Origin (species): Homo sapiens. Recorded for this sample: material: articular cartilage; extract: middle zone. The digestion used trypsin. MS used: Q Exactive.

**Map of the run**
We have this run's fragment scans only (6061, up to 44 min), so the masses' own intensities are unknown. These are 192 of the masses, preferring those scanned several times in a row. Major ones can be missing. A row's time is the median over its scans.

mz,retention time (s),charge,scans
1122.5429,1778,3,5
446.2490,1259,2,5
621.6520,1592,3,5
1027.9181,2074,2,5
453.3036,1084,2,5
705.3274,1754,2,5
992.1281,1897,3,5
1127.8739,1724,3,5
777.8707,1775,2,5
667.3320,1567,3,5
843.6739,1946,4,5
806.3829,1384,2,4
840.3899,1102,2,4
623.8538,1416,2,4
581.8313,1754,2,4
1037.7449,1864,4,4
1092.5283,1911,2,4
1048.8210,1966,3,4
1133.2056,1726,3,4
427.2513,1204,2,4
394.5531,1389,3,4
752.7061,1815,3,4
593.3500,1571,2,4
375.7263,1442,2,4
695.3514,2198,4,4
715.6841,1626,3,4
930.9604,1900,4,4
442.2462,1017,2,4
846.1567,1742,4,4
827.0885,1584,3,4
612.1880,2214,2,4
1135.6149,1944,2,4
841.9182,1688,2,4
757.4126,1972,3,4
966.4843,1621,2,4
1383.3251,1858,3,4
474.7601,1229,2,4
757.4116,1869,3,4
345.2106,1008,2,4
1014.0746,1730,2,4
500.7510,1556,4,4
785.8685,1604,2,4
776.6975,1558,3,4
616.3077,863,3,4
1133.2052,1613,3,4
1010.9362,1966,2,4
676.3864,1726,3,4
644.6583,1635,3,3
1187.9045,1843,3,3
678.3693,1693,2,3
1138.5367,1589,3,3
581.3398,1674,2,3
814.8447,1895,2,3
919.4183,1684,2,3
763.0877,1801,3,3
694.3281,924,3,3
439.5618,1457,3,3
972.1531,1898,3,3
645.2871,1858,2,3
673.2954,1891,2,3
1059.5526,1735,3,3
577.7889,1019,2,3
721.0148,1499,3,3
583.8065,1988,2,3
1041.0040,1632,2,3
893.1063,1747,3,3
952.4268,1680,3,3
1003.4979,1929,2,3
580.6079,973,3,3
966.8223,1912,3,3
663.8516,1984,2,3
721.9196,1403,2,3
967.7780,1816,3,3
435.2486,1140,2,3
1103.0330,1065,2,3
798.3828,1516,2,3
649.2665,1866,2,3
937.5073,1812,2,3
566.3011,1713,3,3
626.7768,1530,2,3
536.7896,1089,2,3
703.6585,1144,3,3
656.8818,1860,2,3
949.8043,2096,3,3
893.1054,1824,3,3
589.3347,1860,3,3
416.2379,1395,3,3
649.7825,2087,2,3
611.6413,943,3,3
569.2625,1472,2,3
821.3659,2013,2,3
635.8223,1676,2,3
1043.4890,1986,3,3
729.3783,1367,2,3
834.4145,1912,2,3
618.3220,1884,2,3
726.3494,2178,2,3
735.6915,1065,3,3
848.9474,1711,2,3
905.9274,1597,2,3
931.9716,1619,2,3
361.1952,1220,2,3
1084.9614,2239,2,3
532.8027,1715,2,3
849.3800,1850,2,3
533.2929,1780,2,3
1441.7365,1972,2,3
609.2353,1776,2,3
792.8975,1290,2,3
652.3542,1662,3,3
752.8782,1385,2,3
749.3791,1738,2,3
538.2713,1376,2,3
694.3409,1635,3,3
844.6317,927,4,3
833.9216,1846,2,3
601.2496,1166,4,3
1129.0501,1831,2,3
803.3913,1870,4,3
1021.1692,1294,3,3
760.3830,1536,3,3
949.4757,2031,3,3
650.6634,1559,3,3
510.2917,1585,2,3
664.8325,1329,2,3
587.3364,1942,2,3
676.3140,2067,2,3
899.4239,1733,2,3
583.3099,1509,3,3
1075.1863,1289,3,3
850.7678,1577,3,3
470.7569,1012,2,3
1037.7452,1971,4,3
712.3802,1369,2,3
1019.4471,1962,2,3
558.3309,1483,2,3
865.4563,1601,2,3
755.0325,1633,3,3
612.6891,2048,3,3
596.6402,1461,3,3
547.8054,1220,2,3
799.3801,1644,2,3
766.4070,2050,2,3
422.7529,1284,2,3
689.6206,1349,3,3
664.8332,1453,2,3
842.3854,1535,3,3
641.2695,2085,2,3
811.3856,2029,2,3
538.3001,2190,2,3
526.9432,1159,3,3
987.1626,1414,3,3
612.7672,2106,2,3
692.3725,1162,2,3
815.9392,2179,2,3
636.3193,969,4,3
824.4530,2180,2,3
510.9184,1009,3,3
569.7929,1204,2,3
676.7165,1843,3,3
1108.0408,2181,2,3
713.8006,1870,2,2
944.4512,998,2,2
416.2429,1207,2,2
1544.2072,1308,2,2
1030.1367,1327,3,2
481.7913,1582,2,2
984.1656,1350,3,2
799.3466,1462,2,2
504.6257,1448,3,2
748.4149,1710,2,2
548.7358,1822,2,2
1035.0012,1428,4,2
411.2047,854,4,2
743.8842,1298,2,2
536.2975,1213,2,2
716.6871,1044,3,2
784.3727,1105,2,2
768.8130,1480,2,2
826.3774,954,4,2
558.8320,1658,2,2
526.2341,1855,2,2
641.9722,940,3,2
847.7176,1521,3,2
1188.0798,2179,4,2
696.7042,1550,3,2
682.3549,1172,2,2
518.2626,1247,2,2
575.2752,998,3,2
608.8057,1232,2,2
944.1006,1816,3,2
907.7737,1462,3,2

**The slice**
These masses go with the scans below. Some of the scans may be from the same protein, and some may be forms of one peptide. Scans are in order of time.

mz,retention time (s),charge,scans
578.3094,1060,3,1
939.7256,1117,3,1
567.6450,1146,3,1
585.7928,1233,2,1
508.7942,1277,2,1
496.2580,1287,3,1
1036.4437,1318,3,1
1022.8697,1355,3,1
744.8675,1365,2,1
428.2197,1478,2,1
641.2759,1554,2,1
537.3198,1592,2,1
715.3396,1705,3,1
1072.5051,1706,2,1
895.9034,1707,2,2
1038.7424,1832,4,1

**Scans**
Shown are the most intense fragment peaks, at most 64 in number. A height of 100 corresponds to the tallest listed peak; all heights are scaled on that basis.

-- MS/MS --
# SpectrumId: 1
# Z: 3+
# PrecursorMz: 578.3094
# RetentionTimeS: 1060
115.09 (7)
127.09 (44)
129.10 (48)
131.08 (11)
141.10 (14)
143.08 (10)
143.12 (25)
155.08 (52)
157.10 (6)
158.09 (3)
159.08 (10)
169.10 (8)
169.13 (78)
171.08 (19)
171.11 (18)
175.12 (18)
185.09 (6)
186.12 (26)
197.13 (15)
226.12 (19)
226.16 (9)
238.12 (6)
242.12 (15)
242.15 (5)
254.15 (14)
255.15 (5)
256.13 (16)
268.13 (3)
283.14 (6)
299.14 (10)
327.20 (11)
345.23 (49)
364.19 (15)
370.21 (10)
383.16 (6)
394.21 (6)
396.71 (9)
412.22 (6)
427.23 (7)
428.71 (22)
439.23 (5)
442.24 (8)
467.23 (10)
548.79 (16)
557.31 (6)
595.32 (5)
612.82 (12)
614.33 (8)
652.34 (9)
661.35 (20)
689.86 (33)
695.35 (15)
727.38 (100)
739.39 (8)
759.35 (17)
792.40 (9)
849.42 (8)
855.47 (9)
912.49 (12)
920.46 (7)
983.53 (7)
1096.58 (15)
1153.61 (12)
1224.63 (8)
Top candidate: TGPVGPAGP(ox)AGKP(ox)GPDGLR (prob. 90%)
Peak labels: 727.38 is y7, 169.13 is int PV-CO, 155.08 is int GP, 345.23 is y3, 129.10 is int VG-CO, 127.09 is int GP-CO, 689.86 is y15²⁺, 186.12 is int GK, 143.12 is int GL-CO, 661.35 is y14²⁺, 171.08 is int GP(ox), 226.12 is int GPA, 171.11 is int GL, 175.12 is y1, 256.13 is b3, 548.79 is y11²⁺, 197.13 is int PV, 242.12 is int AGP(ox), 1096.58 is y11, 364.19 is y7²⁺, 254.15 is int GPV, 141.10 is int PA-CO, 912.49 is y9, 1153.61 is y12, 612.82 is y13²⁺, 131.08 is a2, 370.21 is int P(ox)AGK, 159.08 is b2, 143.08 is int GP(ox)-CO, 467.23 is int PAGP(ox)AG, 299.14 is int GP(ox)AG, 652.34 is y14-H2O²⁺, 855.47 is y8, 442.24 is y4-H2O, 614.33 is y6, 1224.63 is y13, 169.10 is int PA, 739.39 is y16²⁺, 983.53 is y10, 557.31 is y5, 157.10 is int VG, 412.22 is b5, 394.21 is b5-H2O, 383.16 is int P(ox)GPD, 238.12 is b3-H2O, 283.14 is int GPAG, 185.09 is int P(ox)A, 242.15 is int KP(ox), 268.13 is int P(ox)GP, 158.09 is y1-NH3

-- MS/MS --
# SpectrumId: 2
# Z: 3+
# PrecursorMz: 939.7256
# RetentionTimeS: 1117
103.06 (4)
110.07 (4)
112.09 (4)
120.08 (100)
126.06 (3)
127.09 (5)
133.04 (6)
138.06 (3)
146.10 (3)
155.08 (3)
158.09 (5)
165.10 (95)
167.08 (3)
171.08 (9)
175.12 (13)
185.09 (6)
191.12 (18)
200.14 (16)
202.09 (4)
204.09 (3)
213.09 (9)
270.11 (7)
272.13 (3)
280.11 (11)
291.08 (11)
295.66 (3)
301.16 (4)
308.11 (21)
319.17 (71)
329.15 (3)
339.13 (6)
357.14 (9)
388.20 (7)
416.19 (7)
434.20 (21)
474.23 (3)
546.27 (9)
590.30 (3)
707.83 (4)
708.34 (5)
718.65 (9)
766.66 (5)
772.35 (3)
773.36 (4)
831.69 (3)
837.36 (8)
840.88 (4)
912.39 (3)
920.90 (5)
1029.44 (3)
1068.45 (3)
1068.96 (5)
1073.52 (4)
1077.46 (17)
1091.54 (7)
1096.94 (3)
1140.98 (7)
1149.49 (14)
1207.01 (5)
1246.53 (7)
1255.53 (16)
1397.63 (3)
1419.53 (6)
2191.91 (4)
Top candidate: FC(cam)PDGSPSEC(cam)HEHADC(cam)VLERDGSR (prob. 99%)
Peak labels: 120.08 is immonium F, 319.17 is y3, 308.11 is b2, 434.20 is y4, 1077.46 is y18²⁺, 1255.53 is y22²⁺, 1149.49 is y20²⁺, 175.12 is y1, 280.11 is a2, 357.14 is int PDGS, 546.27 is y9²⁺, 213.09 is int PD, 837.36 is y22³⁺, 1140.98 is y20-NH3²⁺, 1246.53 is y22-H2O²⁺, 270.11 is int PDG, 1091.54 is y9, 416.19 is y4-H2O, 133.04 is immonium C(cam), 185.09 is int SP, 1207.01 is y21²⁺, 920.90 is y15²⁺, 1068.96 is y18-NH3²⁺, 708.34 is y12²⁺+i, 158.09 is y1-NH3, 840.88 is y14²⁺, 1073.52 is y9-H2O, 110.07 is immonium H, 707.83 is y12²⁺, 112.09 is immonium R-NH3, 301.16 is y3-H2O, 1068.45 is y18-H2O²⁺, 167.08 is int SP-H2O, 912.39 is y15-NH3²⁺, 329.15 is int GSPS, 590.30 is y5, 772.35 is y13²⁺, 295.66 is y5²⁺, 1397.63 is y12-NH3, 272.13 is int SPS

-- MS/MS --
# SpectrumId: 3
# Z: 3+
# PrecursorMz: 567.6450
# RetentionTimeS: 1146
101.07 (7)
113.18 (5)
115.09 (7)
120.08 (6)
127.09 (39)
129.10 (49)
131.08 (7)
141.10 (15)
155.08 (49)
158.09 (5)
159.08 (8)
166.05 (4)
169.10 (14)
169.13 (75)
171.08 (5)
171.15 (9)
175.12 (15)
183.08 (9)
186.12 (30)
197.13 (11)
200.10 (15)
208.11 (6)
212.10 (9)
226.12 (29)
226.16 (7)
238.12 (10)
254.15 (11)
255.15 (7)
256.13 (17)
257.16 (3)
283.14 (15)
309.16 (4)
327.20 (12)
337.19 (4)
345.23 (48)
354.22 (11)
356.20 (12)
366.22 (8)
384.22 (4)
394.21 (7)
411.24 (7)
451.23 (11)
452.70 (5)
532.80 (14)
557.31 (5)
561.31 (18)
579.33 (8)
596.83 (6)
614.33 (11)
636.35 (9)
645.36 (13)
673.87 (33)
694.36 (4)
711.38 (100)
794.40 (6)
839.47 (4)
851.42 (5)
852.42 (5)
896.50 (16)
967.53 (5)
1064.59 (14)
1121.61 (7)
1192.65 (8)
Against scan 1, the neutral mass is about 31.99 Da lighter. Shared peaks include scan 1's b2, b3, y1, y3, y5 and y6. Moved by the same mass, divided by the ion's charge: scan 1's y11 to 1064.59, y11²⁺ to 532.80, y12 to 1121.61, y13 to 1192.65, y13²⁺ to 596.83.
Top candidate: TGPVGPAGPAGKPGPDGLR (prob. 99%)
Peak labels: 711.38 is y7, 169.13 is int PV-CO, 155.08 is int GP, 345.23 is y3, 127.09 is int GP-CO, 673.87 is y15²⁺, 186.12 is int GK, 226.12 is int GPA, 561.31 is y12²⁺, 256.13 is b3, 896.50 is y9, 283.14 is int GPAG, 141.10 is int PA-CO, 175.12 is y1, 169.10 is int PA, 532.80 is y11²⁺, 1064.59 is y11, 645.36 is y14²⁺, 356.20 is y7²⁺, 254.15 is int GPV, 197.13 is int PV, 614.33 is y6, 354.22 is int PAGK, 451.23 is int PAGPAG, 238.12 is b3-H2O, 636.35 is y14-H2O²⁺, 1192.65 is y13, 159.08 is b2, 1121.61 is y12, 411.24 is y8-H2O²⁺, 394.21 is b5-H2O, 226.16 is int KP, 131.08 is a2, 596.83 is y13²⁺, 557.31 is y5, 967.53 is y10, 158.09 is y1-NH3, 839.47 is y8, 337.19 is b4-H2O, 694.36 is y7-NH3, 257.16 is int AGK

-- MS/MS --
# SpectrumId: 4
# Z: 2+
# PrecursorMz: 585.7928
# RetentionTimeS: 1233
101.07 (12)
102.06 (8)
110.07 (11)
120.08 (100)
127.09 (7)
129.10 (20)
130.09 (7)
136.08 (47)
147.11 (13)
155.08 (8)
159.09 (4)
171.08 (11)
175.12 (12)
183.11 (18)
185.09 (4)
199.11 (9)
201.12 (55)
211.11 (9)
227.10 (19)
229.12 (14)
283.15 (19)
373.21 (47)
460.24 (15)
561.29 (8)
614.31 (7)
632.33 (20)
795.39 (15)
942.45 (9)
Top candidate: EVFYATSPEK (prob. 99%)
Peak labels: 120.08 is immonium F, 201.12 is a2, 136.08 is immonium Y, 373.21 is y3, 632.33 is y6, 129.10 is y1-H2O, 227.10 is int PE, 460.24 is y4, 795.39 is y7, 229.12 is b2, 147.11 is y1, 211.11 is b2-H2O, 199.11 is int PE-CO, 942.45 is y8, 102.06 is a1, 561.29 is y5, 614.31 is y6-H2O, 130.09 is y1-NH3, 185.09 is int SP

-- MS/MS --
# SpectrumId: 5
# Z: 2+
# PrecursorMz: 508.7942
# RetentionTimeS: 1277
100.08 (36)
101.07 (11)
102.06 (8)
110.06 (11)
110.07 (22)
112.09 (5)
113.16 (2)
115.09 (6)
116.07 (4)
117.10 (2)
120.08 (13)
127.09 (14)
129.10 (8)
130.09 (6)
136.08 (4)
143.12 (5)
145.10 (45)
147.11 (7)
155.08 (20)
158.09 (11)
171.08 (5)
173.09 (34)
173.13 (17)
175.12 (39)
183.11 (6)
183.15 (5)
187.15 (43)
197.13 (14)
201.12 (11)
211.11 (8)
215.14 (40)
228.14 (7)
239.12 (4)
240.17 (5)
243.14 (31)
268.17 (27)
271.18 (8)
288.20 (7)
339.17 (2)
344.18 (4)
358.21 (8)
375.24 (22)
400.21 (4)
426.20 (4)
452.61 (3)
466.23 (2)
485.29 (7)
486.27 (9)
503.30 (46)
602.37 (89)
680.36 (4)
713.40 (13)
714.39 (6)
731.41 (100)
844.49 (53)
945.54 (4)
Top candidate: ATLEVQSLR (prob. 99%)
Peak labels: 731.41 is y6, 602.37 is y5, 844.49 is y7, 503.30 is y4, 145.10 is a2, 187.15 is int TL-CO, 215.14 is int TL, 175.12 is y1, 173.09 is b2, 243.14 is int LE, 268.17 is b3-H2O, 375.24 is y3, 155.08 is b2-H2O, 173.13 is int SL-CO, 197.13 is int TL-H2O, 713.40 is y6-H2O, 101.07 is immonium Q, 201.12 is int SL, 158.09 is y1-NH3, 486.27 is y4-NH3, 271.18 is y2-NH3, 102.06 is immonium E, 358.21 is y3-NH3, 485.29 is y4-H2O, 228.14 is int VQ, 288.20 is y2, 183.11 is int SL-H2O, 112.09 is immonium R-NH3, 344.18 is int TLE, 945.54 is y8

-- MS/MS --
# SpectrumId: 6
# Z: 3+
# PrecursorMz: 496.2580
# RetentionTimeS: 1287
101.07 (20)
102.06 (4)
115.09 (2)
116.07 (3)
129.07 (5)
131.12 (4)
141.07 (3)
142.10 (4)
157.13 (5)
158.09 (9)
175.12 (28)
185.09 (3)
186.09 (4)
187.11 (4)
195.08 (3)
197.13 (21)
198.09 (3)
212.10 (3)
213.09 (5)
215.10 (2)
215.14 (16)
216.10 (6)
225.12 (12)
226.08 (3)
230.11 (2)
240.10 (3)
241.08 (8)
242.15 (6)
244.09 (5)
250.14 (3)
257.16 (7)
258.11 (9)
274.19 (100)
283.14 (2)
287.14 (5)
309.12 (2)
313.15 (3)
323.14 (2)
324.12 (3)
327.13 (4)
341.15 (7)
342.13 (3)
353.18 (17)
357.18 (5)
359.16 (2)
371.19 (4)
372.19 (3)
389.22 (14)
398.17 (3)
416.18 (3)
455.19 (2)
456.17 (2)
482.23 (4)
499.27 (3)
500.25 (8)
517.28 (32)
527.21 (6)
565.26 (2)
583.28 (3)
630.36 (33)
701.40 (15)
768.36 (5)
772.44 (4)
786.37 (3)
Top candidate: ELQETNAALQDVR (prob. 98%)
Peak labels: 274.19 is y2, 630.36 is y5, 517.28 is y4, 175.12 is y1, 101.07 is immonium Q, 353.18 is b3-H2O, 215.14 is a2, 701.40 is y6, 389.22 is y3, 225.12 is b2-H2O, 158.09 is y1-NH3, 258.11 is int QE, 500.25 is y4-NH3, 257.16 is y2-NH3, 341.15 is int QET-H2O, 242.15 is int LQ, 216.10 is int TN, 287.14 is int TNA, 357.18 is int LQD, 244.09 is int QD, 768.36 is b7-H2O, 371.19 is b3, 102.06 is a1, 772.44 is y7, 186.09 is int NA, 482.23 is b4-H2O, 187.11 is int DV-CO, 372.19 is y3-NH3, 240.10 is int QE-H2O, 786.37 is b7, 250.14 is y4-H2O²⁺, 499.27 is y4-H2O, 583.28 is b5-H2O, 416.18 is int ETNA, 198.09 is int TN-H2O, 359.16 is int QET, 230.11 is int QE-CO, 215.10 is int DV

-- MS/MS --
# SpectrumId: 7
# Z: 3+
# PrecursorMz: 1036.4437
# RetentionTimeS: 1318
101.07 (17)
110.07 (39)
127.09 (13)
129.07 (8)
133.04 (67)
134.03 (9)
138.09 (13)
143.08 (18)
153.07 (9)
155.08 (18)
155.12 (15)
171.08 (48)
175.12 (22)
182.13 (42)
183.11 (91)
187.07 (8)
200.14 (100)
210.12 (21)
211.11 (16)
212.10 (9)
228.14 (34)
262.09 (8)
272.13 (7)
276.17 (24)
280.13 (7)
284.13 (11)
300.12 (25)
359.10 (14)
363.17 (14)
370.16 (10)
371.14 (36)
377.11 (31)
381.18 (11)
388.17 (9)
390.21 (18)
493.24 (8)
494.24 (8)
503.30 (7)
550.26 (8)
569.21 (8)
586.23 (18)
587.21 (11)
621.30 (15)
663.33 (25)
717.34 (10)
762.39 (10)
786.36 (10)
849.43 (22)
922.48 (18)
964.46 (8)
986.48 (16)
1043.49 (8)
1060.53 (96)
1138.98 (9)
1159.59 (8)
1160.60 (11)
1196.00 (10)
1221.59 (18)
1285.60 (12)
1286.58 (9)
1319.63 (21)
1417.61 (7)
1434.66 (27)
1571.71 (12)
Top candidate: QVC(cam)TDINEC(cam)ETGQ(deam)HN(deam)C(cam)VPNSVC(cam)INTR (prob. 70%); or QVC(cam)TDIN(deam)EC(cam)ETGQHN(deam)C(cam)VPNSVC(cam)INTR (prob. 20%)
Peak labels (best match): 200.14 is a2, 1060.53 is y9, 133.04 is immonium C(cam), 110.07 is immonium H, 371.14 is b3-NH3, 228.14 is b2, 377.11 is int C(cam)TD, 1434.66 is y12, 663.33 is y5, 276.17 is y2, 175.12 is y1, 849.43 is y7, 210.12 is b2-H2O, 1319.63 is y11, 390.21 is y3, 586.23 is b5-H2O, 101.07 is a1, 211.11 is b2-NH3, 359.10 is int C(cam)TD-H2O, 1571.71 is y13, 587.21 is b5-NH3, 1160.60 is y10+i, 1196.00 is y20²⁺, 762.39 is y6, 370.16 is b3-H2O, 786.36 is y13²⁺, 1138.98 is y19²⁺, 212.10 is int PN, 388.17 is b3, 262.09 is int C(cam)T, 1159.59 is y10, 1043.49 is y9-NH3, 187.07 is int GQ(deam), 503.30 is y4

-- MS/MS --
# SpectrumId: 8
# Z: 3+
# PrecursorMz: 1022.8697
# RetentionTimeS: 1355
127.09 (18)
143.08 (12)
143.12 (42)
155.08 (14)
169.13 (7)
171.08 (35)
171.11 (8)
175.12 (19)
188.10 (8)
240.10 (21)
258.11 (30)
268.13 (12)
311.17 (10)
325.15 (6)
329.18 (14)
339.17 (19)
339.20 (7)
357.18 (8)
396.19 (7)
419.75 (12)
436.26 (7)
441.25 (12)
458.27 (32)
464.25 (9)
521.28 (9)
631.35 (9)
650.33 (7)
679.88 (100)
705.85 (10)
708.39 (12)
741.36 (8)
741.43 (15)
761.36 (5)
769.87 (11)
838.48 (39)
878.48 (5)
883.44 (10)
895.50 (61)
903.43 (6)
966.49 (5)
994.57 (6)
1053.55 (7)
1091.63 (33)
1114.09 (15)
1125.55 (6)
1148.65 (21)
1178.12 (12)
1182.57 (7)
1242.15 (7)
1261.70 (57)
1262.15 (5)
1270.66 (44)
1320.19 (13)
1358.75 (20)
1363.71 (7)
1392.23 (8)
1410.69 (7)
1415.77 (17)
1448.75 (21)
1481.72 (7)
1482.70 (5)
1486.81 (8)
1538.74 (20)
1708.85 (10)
Top candidate: GLP(ox)GSVGQQGRP(ox)GATGQAGPP(ox)GPVGPP(ox)GLP(ox)GLR (prob. 75%)
Peak labels: 679.88 is y14²⁺, 895.50 is y9, 1261.70 is y13, 1270.66 is y27²⁺, 143.12 is a2, 838.48 is y8, 171.08 is int P(ox)G, 1091.63 is y11, 458.27 is y4, 258.11 is int P(ox)GS, 1448.75 is y31²⁺, 1148.65 is y12, 240.10 is int P(ox)GS-H2O, 1358.75 is y14, 339.17 is int AGPP(ox), 175.12 is y1, 127.09 is int GP-CO, 1415.77 is y15, 741.43 is y7, 1114.09 is y24²⁺, 155.08 is int GP, 1320.19 is y28²⁺, 268.13 is int GPP(ox), 441.25 is y4-NH3, 143.08 is int P(ox)G-CO, 419.75 is y8²⁺, 1178.12 is y25²⁺, 708.39 is y15²⁺, 311.17 is int GPVG, 1708.85 is b19, 464.25 is int PP(ox)GPV, 521.28 is int PP(ox)GPVG, 631.35 is y13²⁺, 1392.23 is y30²⁺, 1486.81 is y16, 171.11 is b2, 357.18 is int P(ox)GSV, 1242.15 is y26²⁺, 1053.55 is b11, 1363.71 is y29²⁺, 325.15 is int GPP(ox)G, 994.57 is y10, 1262.15 is y27-NH3²⁺, 878.48 is y9-NH3

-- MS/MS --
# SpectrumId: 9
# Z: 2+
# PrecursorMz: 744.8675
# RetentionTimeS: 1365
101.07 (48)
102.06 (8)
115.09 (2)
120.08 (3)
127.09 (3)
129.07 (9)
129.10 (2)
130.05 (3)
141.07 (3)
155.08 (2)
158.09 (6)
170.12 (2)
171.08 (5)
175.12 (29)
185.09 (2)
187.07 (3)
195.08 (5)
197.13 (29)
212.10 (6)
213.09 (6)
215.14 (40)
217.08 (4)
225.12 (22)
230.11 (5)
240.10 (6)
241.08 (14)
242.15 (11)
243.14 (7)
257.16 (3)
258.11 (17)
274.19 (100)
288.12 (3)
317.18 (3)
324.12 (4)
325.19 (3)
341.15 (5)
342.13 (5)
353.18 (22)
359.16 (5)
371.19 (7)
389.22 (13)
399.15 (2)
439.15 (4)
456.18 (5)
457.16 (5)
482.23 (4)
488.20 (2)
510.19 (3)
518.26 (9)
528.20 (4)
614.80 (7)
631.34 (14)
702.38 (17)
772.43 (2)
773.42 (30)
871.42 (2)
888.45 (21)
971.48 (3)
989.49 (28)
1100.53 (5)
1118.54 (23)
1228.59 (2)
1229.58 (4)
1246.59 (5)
Compared with scan 6, this peptide measures about 1.97 Da heavier. Recurring here: that scan's b3, y1, y2 and y3.
Top candidate: ELQETN(deam)AALQ(deam)DVR (prob. 99%)
Peak labels: 274.19 is y2, 101.07 is immonium Q, 215.14 is a2, 773.42 is y7, 175.12 is y1, 989.49 is y9, 1118.54 is y10, 353.18 is b3-H2O, 225.12 is b2-H2O, 888.45 is y8, 702.38 is y6, 258.11 is int QE, 631.34 is y5, 389.22 is y3, 242.15 is int LQ, 518.26 is y4, 102.06 is a1, 243.14 is b2, 371.19 is b3, 614.80 is y11-H2O²⁺, 240.10 is int QE-H2O, 158.09 is y1-NH3, 230.11 is int QE-CO, 1100.53 is b10, 359.16 is int QET, 341.15 is int QET-H2O, 1246.59 is y11, 217.08 is int TN(deam), 1229.58 is y11-NH3, 482.23 is b4-H2O, 288.12 is int TN(deam)A, 257.16 is y2-NH3, 187.07 is int N(deam)A, 971.48 is b9, 871.42 is y8-NH3, 1228.59 is y11-H2O

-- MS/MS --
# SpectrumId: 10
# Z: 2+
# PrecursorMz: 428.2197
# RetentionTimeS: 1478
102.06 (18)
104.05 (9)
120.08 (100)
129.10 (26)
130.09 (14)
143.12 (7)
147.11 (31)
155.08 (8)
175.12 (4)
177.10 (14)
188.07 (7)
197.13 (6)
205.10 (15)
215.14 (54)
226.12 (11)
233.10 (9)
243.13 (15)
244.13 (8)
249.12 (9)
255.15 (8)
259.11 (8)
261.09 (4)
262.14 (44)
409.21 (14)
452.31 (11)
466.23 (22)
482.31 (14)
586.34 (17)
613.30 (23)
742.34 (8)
Top candidate: LEFGFDK (prob. 99%)
Peak labels: 120.08 is immonium F, 215.14 is a2, 262.14 is y2, 147.11 is y1, 129.10 is y1-H2O, 613.30 is y5, 466.23 is y4, 102.06 is immonium E, 205.10 is int FG, 243.13 is b2, 177.10 is int FG-CO, 130.09 is y1-NH3, 409.21 is y3, 742.34 is y6, 244.13 is y2-H2O

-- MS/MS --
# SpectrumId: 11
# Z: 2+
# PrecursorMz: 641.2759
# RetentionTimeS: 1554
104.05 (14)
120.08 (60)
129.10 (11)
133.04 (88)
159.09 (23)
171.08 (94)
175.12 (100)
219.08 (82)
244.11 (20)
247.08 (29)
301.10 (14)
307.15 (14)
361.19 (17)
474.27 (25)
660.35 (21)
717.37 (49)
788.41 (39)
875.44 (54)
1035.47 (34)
Top candidate: DMC(cam)SAGWLADR (prob. 99%)
Peak labels: 175.12 is y1, 133.04 is immonium C(cam), 219.08 is a2, 875.44 is y8, 717.37 is y6, 788.41 is y7, 1035.47 is y9, 247.08 is b2, 474.27 is y4, 159.09 is immonium W, 660.35 is y5, 244.11 is int GW, 361.19 is y3, 104.05 is immonium M

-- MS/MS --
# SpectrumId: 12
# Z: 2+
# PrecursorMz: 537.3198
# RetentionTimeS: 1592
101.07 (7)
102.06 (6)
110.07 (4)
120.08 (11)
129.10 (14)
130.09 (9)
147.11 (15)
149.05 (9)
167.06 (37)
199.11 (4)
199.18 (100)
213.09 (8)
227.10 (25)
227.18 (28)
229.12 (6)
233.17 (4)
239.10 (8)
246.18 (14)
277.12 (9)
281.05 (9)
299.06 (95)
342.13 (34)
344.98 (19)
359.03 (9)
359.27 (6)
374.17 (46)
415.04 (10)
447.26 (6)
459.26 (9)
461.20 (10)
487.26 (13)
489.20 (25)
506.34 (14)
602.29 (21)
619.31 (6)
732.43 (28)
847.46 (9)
Top candidate: IIDPEFIVK (prob. 99%)
Peak labels: 199.18 is a2, 374.17 is int PEF, 342.13 is int DPE, 732.43 is y6, 227.18 is b2, 489.20 is int DPEF, 147.11 is y1, 506.34 is y4, 129.10 is y1-H2O, 246.18 is y2, 487.26 is int PEFI, 120.08 is immonium F, 130.09 is y1-NH3, 847.46 is y7, 359.27 is y3, 102.06 is immonium E

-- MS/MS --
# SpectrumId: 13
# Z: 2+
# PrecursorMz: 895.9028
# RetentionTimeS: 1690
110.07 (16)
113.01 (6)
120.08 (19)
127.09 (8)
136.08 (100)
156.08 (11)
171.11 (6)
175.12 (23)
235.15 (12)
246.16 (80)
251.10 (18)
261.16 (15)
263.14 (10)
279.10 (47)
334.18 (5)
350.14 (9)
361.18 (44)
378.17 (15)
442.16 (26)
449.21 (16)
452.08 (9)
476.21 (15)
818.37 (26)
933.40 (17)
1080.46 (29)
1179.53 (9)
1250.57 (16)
Top candidate: YDYVAVFN(deam)GGEVN(deam)DAR (prob. 99%)
Peak labels: 136.08 is immonium Y, 246.16 is y2, 279.10 is b2, 361.18 is y3, 1080.46 is y10, 818.37 is y8, 442.16 is b3, 175.12 is y1, 120.08 is immonium F, 251.10 is a2, 933.40 is y9, 449.21 is int DYVA, 1250.57 is y12, 476.21 is y4, 378.17 is int DYV, 235.15 is int YV-CO, 263.14 is int YV, 1179.53 is y11, 171.11 is int VA, 334.18 is int YVA

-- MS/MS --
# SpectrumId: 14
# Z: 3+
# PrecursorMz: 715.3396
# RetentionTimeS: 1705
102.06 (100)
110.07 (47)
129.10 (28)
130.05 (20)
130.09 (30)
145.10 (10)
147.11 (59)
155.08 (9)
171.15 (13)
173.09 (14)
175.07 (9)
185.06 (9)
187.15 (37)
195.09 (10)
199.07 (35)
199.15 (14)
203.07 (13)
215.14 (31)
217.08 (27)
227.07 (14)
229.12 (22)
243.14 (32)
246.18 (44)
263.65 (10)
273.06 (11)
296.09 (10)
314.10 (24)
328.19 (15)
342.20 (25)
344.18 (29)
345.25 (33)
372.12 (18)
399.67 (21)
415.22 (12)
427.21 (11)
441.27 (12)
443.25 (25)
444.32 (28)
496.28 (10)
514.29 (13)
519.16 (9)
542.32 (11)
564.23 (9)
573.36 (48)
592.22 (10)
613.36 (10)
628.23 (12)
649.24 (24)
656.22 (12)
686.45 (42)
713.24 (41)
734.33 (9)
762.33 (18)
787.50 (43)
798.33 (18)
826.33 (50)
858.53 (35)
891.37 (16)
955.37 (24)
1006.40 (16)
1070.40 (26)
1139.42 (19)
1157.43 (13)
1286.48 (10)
Top candidate: C(pyrocam)EVM(ox)HGIEDSEATLEVVVK (prob. 75%)
Peak labels: 102.06 is immonium E, 147.11 is y1, 826.33 is b7, 573.36 is y5, 110.07 is immonium H, 246.18 is y2, 787.50 is y7, 686.45 is y6, 713.24 is b6, 187.15 is int TL-CO, 199.07 is int SE-H2O, 858.53 is y8, 345.25 is y3, 243.14 is int IE, 215.14 is int TL, 130.09 is y1-NH3, 344.18 is int TLE, 444.32 is y4, 129.10 is y1-H2O, 217.08 is int SE, 1070.40 is b9, 342.20 is int LEV, 443.25 is int TLEV, 649.24 is b6-CH4SO, 955.37 is b8, 229.12 is int EV, 1139.42 is b10-H2O, 372.12 is b3, 762.33 is b7-CH4SO, 798.33 is a7, 891.37 is b16-H2O²⁺, 1006.40 is b9-CH4SO, 328.19 is int EVV, 173.09 is int AT, 199.15 is int VV, 171.15 is int VV-CO, 1157.43 is b10, 203.07 is int DS, 656.22 is b5, 415.22 is int EATL, 628.23 is a5, 441.27 is int LEVV, 273.06 is b2, 145.10 is int AT-CO, 592.22 is b5-CH4SO, 1286.48 is b11, 195.09 is int HG, 185.06 is int DS-H2O, 155.08 is int AT-H2O, 175.07 is int DS-CO, 519.16 is b4

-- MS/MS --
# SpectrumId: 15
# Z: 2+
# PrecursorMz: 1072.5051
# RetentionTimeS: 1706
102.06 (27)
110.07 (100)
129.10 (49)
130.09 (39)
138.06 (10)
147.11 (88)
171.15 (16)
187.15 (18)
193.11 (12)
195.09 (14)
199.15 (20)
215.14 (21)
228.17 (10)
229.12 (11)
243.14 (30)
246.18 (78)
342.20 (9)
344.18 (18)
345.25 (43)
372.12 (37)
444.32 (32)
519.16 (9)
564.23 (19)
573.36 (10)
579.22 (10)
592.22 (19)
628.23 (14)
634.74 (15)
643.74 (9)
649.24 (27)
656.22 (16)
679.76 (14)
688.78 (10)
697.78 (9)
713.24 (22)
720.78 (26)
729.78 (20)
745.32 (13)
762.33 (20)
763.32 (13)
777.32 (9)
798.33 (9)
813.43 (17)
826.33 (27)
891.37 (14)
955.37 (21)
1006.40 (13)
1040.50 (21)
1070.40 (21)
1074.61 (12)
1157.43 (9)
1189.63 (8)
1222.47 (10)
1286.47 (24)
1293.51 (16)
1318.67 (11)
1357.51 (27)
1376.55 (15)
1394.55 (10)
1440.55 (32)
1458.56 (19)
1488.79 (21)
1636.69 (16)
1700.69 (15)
Top candidate: C(pyrocam)EVM(ox)HGIEDSEATLEVVVK (prob. 70%)
Peak labels: 110.07 is immonium H, 147.11 is y1, 246.18 is y2, 129.10 is y1-H2O, 345.25 is y3, 130.09 is y1-NH3, 372.12 is b3, 1440.55 is b13-H2O, 444.32 is y4, 243.14 is int IE, 826.33 is b7, 102.06 is immonium E, 649.24 is b6-CH4SO, 1357.51 is b12, 720.78 is b13-H2O²⁺, 1286.47 is b11, 713.24 is b6, 1488.79 is y14, 955.37 is b8, 1070.40 is b9, 1040.50 is precursor-CH4SO²⁺, 215.14 is int TL, 199.15 is int VV, 729.78 is b13²⁺, 762.33 is b7-CH4SO, 1458.56 is b13, 592.22 is b5-CH4SO, 187.15 is int TL-CO, 344.18 is int TLE, 813.43 is y15²⁺, 656.22 is b5, 171.15 is int VV-CO, 1293.51 is b12-CH4SO, 1636.69 is b15-CH4SO, 1700.69 is b15, 634.74 is b11-H2O²⁺, 628.23 is a5, 891.37 is b16-H2O²⁺, 195.09 is int HG, 1006.40 is b9-CH4SO, 1074.61 is y10, 229.12 is int EV, 1318.67 is y12, 1222.47 is b11-CH4SO, 573.36 is y5, 1394.55 is b13-CH4SO, 579.22 is b10²⁺, 228.17 is y2-H2O, 519.16 is b4, 342.20 is int LEV, 1157.43 is b10, 777.32 is b14-H2O²⁺, 643.74 is b11²⁺, 798.33 is a7, 1189.63 is y11

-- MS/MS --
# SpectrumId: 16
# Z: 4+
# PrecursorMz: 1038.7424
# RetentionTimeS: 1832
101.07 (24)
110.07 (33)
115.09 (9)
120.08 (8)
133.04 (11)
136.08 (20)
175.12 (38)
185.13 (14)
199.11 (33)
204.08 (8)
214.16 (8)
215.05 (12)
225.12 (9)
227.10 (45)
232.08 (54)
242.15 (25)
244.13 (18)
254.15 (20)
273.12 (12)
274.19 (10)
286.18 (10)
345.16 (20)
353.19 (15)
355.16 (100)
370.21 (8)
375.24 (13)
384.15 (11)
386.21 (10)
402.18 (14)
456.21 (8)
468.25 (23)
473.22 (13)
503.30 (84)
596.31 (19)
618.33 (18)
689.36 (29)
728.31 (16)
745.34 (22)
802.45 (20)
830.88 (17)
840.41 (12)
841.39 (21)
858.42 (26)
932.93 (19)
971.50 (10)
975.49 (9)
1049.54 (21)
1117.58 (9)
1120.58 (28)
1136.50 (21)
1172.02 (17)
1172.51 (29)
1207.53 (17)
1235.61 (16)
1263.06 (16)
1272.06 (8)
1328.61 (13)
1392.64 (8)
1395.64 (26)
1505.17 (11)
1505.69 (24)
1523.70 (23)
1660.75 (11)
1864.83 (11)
Top candidate: AC(cam)LQNSAIIATPEQLQAAYEDGFHQC(cam)DAGW(kyn)LADQTVR (prob. 90%)
Peak labels: 355.16 is int PEQ, 503.30 is y4, 232.08 is b2, 227.10 is int PE, 175.12 is y1, 110.07 is immonium H, 199.11 is int TP, 1172.51 is y20²⁺+i, 689.36 is y6, 1120.58 is y10, 858.42 is b8, 1395.64 is y12, 242.15 is int LQ, 1505.69 is y13-H2O, 101.07 is immonium Q, 468.25 is int PEQL, 1523.70 is y13, 745.34 is b7, 841.39 is b8-NH3, 1136.50 is y19²⁺, 1049.54 is y9, 136.08 is immonium Y, 345.16 is b3, 802.45 is y7, 932.93 is y16²⁺, 596.31 is int PEQLQ, 618.33 is y5, 1207.53 is y21²⁺, 1172.02 is y20²⁺, 830.88 is y14²⁺, 1263.06 is y22-NH3²⁺, 1235.61 is y11, 728.31 is b7-NH3, 402.18 is int C(cam)LQ, 185.13 is int AI, 375.24 is y3, 473.22 is b4, 273.12 is int NSA, 840.41 is b8-H2O, 1660.75 is y14, 1505.17 is y26²⁺, 133.04 is immonium C(cam), 286.18 is int IAT, 386.21 is int NSAI, 274.19 is y2, 971.50 is b9, 975.49 is y8-NH3, 214.16 is int LQ-CO, 204.08 is a2, 370.21 is int QLQ, 456.21 is int TPEQ, 120.08 is immonium F

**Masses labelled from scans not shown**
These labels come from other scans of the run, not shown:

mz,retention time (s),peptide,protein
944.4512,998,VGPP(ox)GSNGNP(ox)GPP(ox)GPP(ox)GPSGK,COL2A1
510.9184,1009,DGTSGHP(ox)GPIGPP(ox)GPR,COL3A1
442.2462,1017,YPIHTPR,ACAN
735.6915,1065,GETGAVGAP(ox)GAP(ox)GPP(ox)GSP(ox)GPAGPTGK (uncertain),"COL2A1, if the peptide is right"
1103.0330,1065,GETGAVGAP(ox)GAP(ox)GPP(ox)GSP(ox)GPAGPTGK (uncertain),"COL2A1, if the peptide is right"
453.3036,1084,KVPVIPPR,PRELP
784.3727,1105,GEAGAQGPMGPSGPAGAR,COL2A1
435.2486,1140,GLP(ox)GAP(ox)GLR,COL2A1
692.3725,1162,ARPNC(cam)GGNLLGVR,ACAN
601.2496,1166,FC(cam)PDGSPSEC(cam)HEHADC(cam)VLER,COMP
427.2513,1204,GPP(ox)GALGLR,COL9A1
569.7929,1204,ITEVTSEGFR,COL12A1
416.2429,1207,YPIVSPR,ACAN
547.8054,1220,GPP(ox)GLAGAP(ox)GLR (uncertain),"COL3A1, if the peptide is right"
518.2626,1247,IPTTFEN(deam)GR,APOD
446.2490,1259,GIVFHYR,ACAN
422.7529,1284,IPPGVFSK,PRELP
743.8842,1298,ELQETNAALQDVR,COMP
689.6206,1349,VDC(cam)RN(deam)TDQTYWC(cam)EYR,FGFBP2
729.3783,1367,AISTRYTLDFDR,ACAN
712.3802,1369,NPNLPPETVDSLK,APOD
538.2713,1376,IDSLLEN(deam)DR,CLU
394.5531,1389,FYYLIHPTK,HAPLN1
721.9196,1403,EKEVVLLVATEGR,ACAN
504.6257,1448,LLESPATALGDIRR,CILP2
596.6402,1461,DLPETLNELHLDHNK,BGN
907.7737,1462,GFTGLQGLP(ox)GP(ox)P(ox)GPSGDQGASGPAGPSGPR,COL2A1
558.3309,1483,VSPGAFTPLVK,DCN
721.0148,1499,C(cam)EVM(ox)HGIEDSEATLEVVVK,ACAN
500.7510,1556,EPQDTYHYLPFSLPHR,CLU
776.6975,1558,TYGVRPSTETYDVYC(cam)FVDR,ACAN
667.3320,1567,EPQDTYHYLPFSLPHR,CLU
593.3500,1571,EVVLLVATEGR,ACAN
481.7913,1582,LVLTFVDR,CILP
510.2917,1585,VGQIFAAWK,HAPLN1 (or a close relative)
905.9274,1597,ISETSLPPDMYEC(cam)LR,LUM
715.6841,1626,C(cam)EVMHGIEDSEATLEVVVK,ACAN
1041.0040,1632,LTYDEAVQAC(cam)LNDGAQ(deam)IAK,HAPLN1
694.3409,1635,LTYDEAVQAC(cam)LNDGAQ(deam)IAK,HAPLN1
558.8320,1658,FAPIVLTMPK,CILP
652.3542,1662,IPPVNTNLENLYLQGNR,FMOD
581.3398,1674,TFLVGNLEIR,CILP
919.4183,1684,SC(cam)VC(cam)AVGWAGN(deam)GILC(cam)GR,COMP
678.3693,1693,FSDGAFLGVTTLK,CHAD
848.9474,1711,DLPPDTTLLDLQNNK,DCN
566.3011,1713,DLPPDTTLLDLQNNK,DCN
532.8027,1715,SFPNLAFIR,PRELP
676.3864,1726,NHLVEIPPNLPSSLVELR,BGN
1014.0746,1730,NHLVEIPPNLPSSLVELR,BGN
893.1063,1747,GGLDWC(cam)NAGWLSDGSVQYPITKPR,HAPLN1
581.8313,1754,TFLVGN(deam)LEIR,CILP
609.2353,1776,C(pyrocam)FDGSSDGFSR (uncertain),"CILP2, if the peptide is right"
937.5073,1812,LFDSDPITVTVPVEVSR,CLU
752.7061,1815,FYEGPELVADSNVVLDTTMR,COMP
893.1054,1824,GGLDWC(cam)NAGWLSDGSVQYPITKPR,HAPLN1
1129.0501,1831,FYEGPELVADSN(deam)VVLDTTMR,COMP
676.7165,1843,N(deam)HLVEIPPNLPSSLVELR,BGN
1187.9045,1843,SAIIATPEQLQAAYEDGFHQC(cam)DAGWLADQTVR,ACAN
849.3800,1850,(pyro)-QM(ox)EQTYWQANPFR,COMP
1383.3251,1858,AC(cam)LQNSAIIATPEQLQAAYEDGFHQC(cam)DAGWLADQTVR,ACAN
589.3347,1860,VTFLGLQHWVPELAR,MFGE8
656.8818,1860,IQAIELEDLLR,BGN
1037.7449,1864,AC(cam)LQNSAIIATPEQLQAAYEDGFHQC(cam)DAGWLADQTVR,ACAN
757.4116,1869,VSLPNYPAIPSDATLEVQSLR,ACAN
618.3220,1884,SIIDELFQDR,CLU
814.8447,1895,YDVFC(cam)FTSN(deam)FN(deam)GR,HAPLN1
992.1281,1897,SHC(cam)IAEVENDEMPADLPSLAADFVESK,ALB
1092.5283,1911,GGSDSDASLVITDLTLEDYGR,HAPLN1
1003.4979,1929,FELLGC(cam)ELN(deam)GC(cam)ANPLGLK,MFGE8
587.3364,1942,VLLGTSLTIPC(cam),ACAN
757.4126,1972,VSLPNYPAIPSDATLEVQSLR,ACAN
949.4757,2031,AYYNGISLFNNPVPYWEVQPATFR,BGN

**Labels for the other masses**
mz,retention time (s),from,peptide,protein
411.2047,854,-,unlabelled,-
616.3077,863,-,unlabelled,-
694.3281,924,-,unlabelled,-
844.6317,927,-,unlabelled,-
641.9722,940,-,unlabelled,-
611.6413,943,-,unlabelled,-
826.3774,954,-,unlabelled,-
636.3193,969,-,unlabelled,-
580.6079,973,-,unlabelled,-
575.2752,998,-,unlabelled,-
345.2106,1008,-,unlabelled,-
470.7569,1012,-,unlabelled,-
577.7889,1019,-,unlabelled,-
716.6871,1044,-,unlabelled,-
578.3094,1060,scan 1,TGPVGPAGP(ox)AGKP(ox)GPDGLR,COL11A2
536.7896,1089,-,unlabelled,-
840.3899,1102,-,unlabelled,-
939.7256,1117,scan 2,FC(cam)PDGSPSEC(cam)HEHADC(cam)VLERDGSR,COMP
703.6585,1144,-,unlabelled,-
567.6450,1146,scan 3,TGPVGPAGPAGKPGPDGLR,COL11A2
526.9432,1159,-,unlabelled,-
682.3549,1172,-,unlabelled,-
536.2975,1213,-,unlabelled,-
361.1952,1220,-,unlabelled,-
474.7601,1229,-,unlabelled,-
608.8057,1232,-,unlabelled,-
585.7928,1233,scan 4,EVFYATSPEK,ACAN
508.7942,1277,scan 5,ATLEVQSLR,ACAN
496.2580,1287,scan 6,ELQETNAALQDVR,COMP
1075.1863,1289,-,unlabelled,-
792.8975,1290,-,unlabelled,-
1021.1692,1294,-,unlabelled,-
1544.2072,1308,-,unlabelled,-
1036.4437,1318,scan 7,QVC(cam)TDINEC(cam)ETGQ(deam)HN(deam)C(cam)VPNSVC(cam)INTR (site uncertain),COMP
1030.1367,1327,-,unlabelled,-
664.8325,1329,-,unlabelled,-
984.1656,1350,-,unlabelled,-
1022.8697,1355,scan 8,GLP(ox)GSVGQQGRP(ox)GATGQAGPP(ox)GPVGPP(ox)GLP(ox)GLR (uncertain),"COL11A2, if the peptide is right"
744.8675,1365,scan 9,ELQETN(deam)AALQ(deam)DVR,COMP
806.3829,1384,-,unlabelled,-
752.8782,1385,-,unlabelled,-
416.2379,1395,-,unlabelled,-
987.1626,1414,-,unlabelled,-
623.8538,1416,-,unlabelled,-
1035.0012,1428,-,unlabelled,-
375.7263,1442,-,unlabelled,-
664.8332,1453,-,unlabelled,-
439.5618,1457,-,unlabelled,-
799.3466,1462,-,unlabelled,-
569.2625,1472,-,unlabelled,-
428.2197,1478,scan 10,LEFGFDK,VIT
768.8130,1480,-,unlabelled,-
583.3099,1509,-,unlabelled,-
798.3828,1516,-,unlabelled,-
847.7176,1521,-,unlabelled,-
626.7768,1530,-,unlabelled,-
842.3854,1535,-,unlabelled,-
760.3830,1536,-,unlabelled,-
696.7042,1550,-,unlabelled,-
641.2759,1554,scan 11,DMC(cam)SAGWLADR,ACAN
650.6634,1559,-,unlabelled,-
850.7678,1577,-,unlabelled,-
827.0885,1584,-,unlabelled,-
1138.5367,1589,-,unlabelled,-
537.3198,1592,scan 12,IIDPEFIVK,VIT
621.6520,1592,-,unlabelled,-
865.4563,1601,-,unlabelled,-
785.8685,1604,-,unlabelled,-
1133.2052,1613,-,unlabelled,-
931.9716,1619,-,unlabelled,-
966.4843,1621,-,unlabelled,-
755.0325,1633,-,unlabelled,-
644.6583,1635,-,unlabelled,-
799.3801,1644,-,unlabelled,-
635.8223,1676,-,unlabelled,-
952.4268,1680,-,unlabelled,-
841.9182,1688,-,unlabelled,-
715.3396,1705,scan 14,C(pyrocam)EVM(ox)HGIEDSEATLEVVVK (uncertain),"ACAN, if the peptide is right"
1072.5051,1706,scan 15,C(pyrocam)EVM(ox)HGIEDSEATLEVVVK (uncertain),"ACAN, if the peptide is right"
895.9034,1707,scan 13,YDYVAVFN(deam)GGEVN(deam)DAR,PCOLCE2
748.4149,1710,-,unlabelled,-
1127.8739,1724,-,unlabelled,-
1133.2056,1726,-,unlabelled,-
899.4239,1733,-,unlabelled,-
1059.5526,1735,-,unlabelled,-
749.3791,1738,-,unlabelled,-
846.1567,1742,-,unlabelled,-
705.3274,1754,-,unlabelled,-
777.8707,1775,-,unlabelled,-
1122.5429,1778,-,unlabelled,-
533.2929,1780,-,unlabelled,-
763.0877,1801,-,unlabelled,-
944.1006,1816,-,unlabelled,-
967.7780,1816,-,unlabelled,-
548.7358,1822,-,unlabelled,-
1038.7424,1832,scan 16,AC(cam)LQNSAIIATPEQLQAAYEDGFHQC(cam)DAGW(kyn)LADQTVR,ACAN
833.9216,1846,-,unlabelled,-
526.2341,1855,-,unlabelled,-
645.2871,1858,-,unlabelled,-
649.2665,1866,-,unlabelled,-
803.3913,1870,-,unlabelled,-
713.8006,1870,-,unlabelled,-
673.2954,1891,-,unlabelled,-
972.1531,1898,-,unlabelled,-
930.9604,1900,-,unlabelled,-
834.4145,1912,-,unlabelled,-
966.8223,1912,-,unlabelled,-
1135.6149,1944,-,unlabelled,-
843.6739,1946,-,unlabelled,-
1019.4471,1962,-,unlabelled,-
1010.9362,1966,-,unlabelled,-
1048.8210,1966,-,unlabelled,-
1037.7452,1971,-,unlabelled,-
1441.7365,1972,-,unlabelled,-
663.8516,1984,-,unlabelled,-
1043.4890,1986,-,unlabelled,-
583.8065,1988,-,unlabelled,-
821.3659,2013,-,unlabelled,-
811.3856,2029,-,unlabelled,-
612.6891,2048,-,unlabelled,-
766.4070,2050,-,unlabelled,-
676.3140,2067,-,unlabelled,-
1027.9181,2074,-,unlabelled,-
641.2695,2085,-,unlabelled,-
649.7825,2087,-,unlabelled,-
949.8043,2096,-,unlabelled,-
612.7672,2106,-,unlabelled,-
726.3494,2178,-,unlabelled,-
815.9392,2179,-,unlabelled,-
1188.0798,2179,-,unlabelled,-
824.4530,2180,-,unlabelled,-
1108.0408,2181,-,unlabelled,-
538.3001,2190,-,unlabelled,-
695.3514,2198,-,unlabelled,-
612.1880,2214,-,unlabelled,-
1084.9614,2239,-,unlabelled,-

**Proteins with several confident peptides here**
- Scans 2, 6, 7 and 9: 3 peptides of Cartilage oligomeric matrix protein (COMP, P49747). These scans cover residues 37-49, 176-201 and 228-251 of its 757 residues.
- Scans 4, 5, 11 and 16: 4 peptides of Aggrecan core protein (ACAN, P16112). These scans cover residues 116-124, 174-210, 254-263 and 295-305 of its 2530 residues. Scans 14 and 15 may belong here too.
- Scans 10 and 12: 2 peptides of Vitrin (VIT, Q6UXI7). These scans cover residues 53-61 and 545-551 of its 678 residues.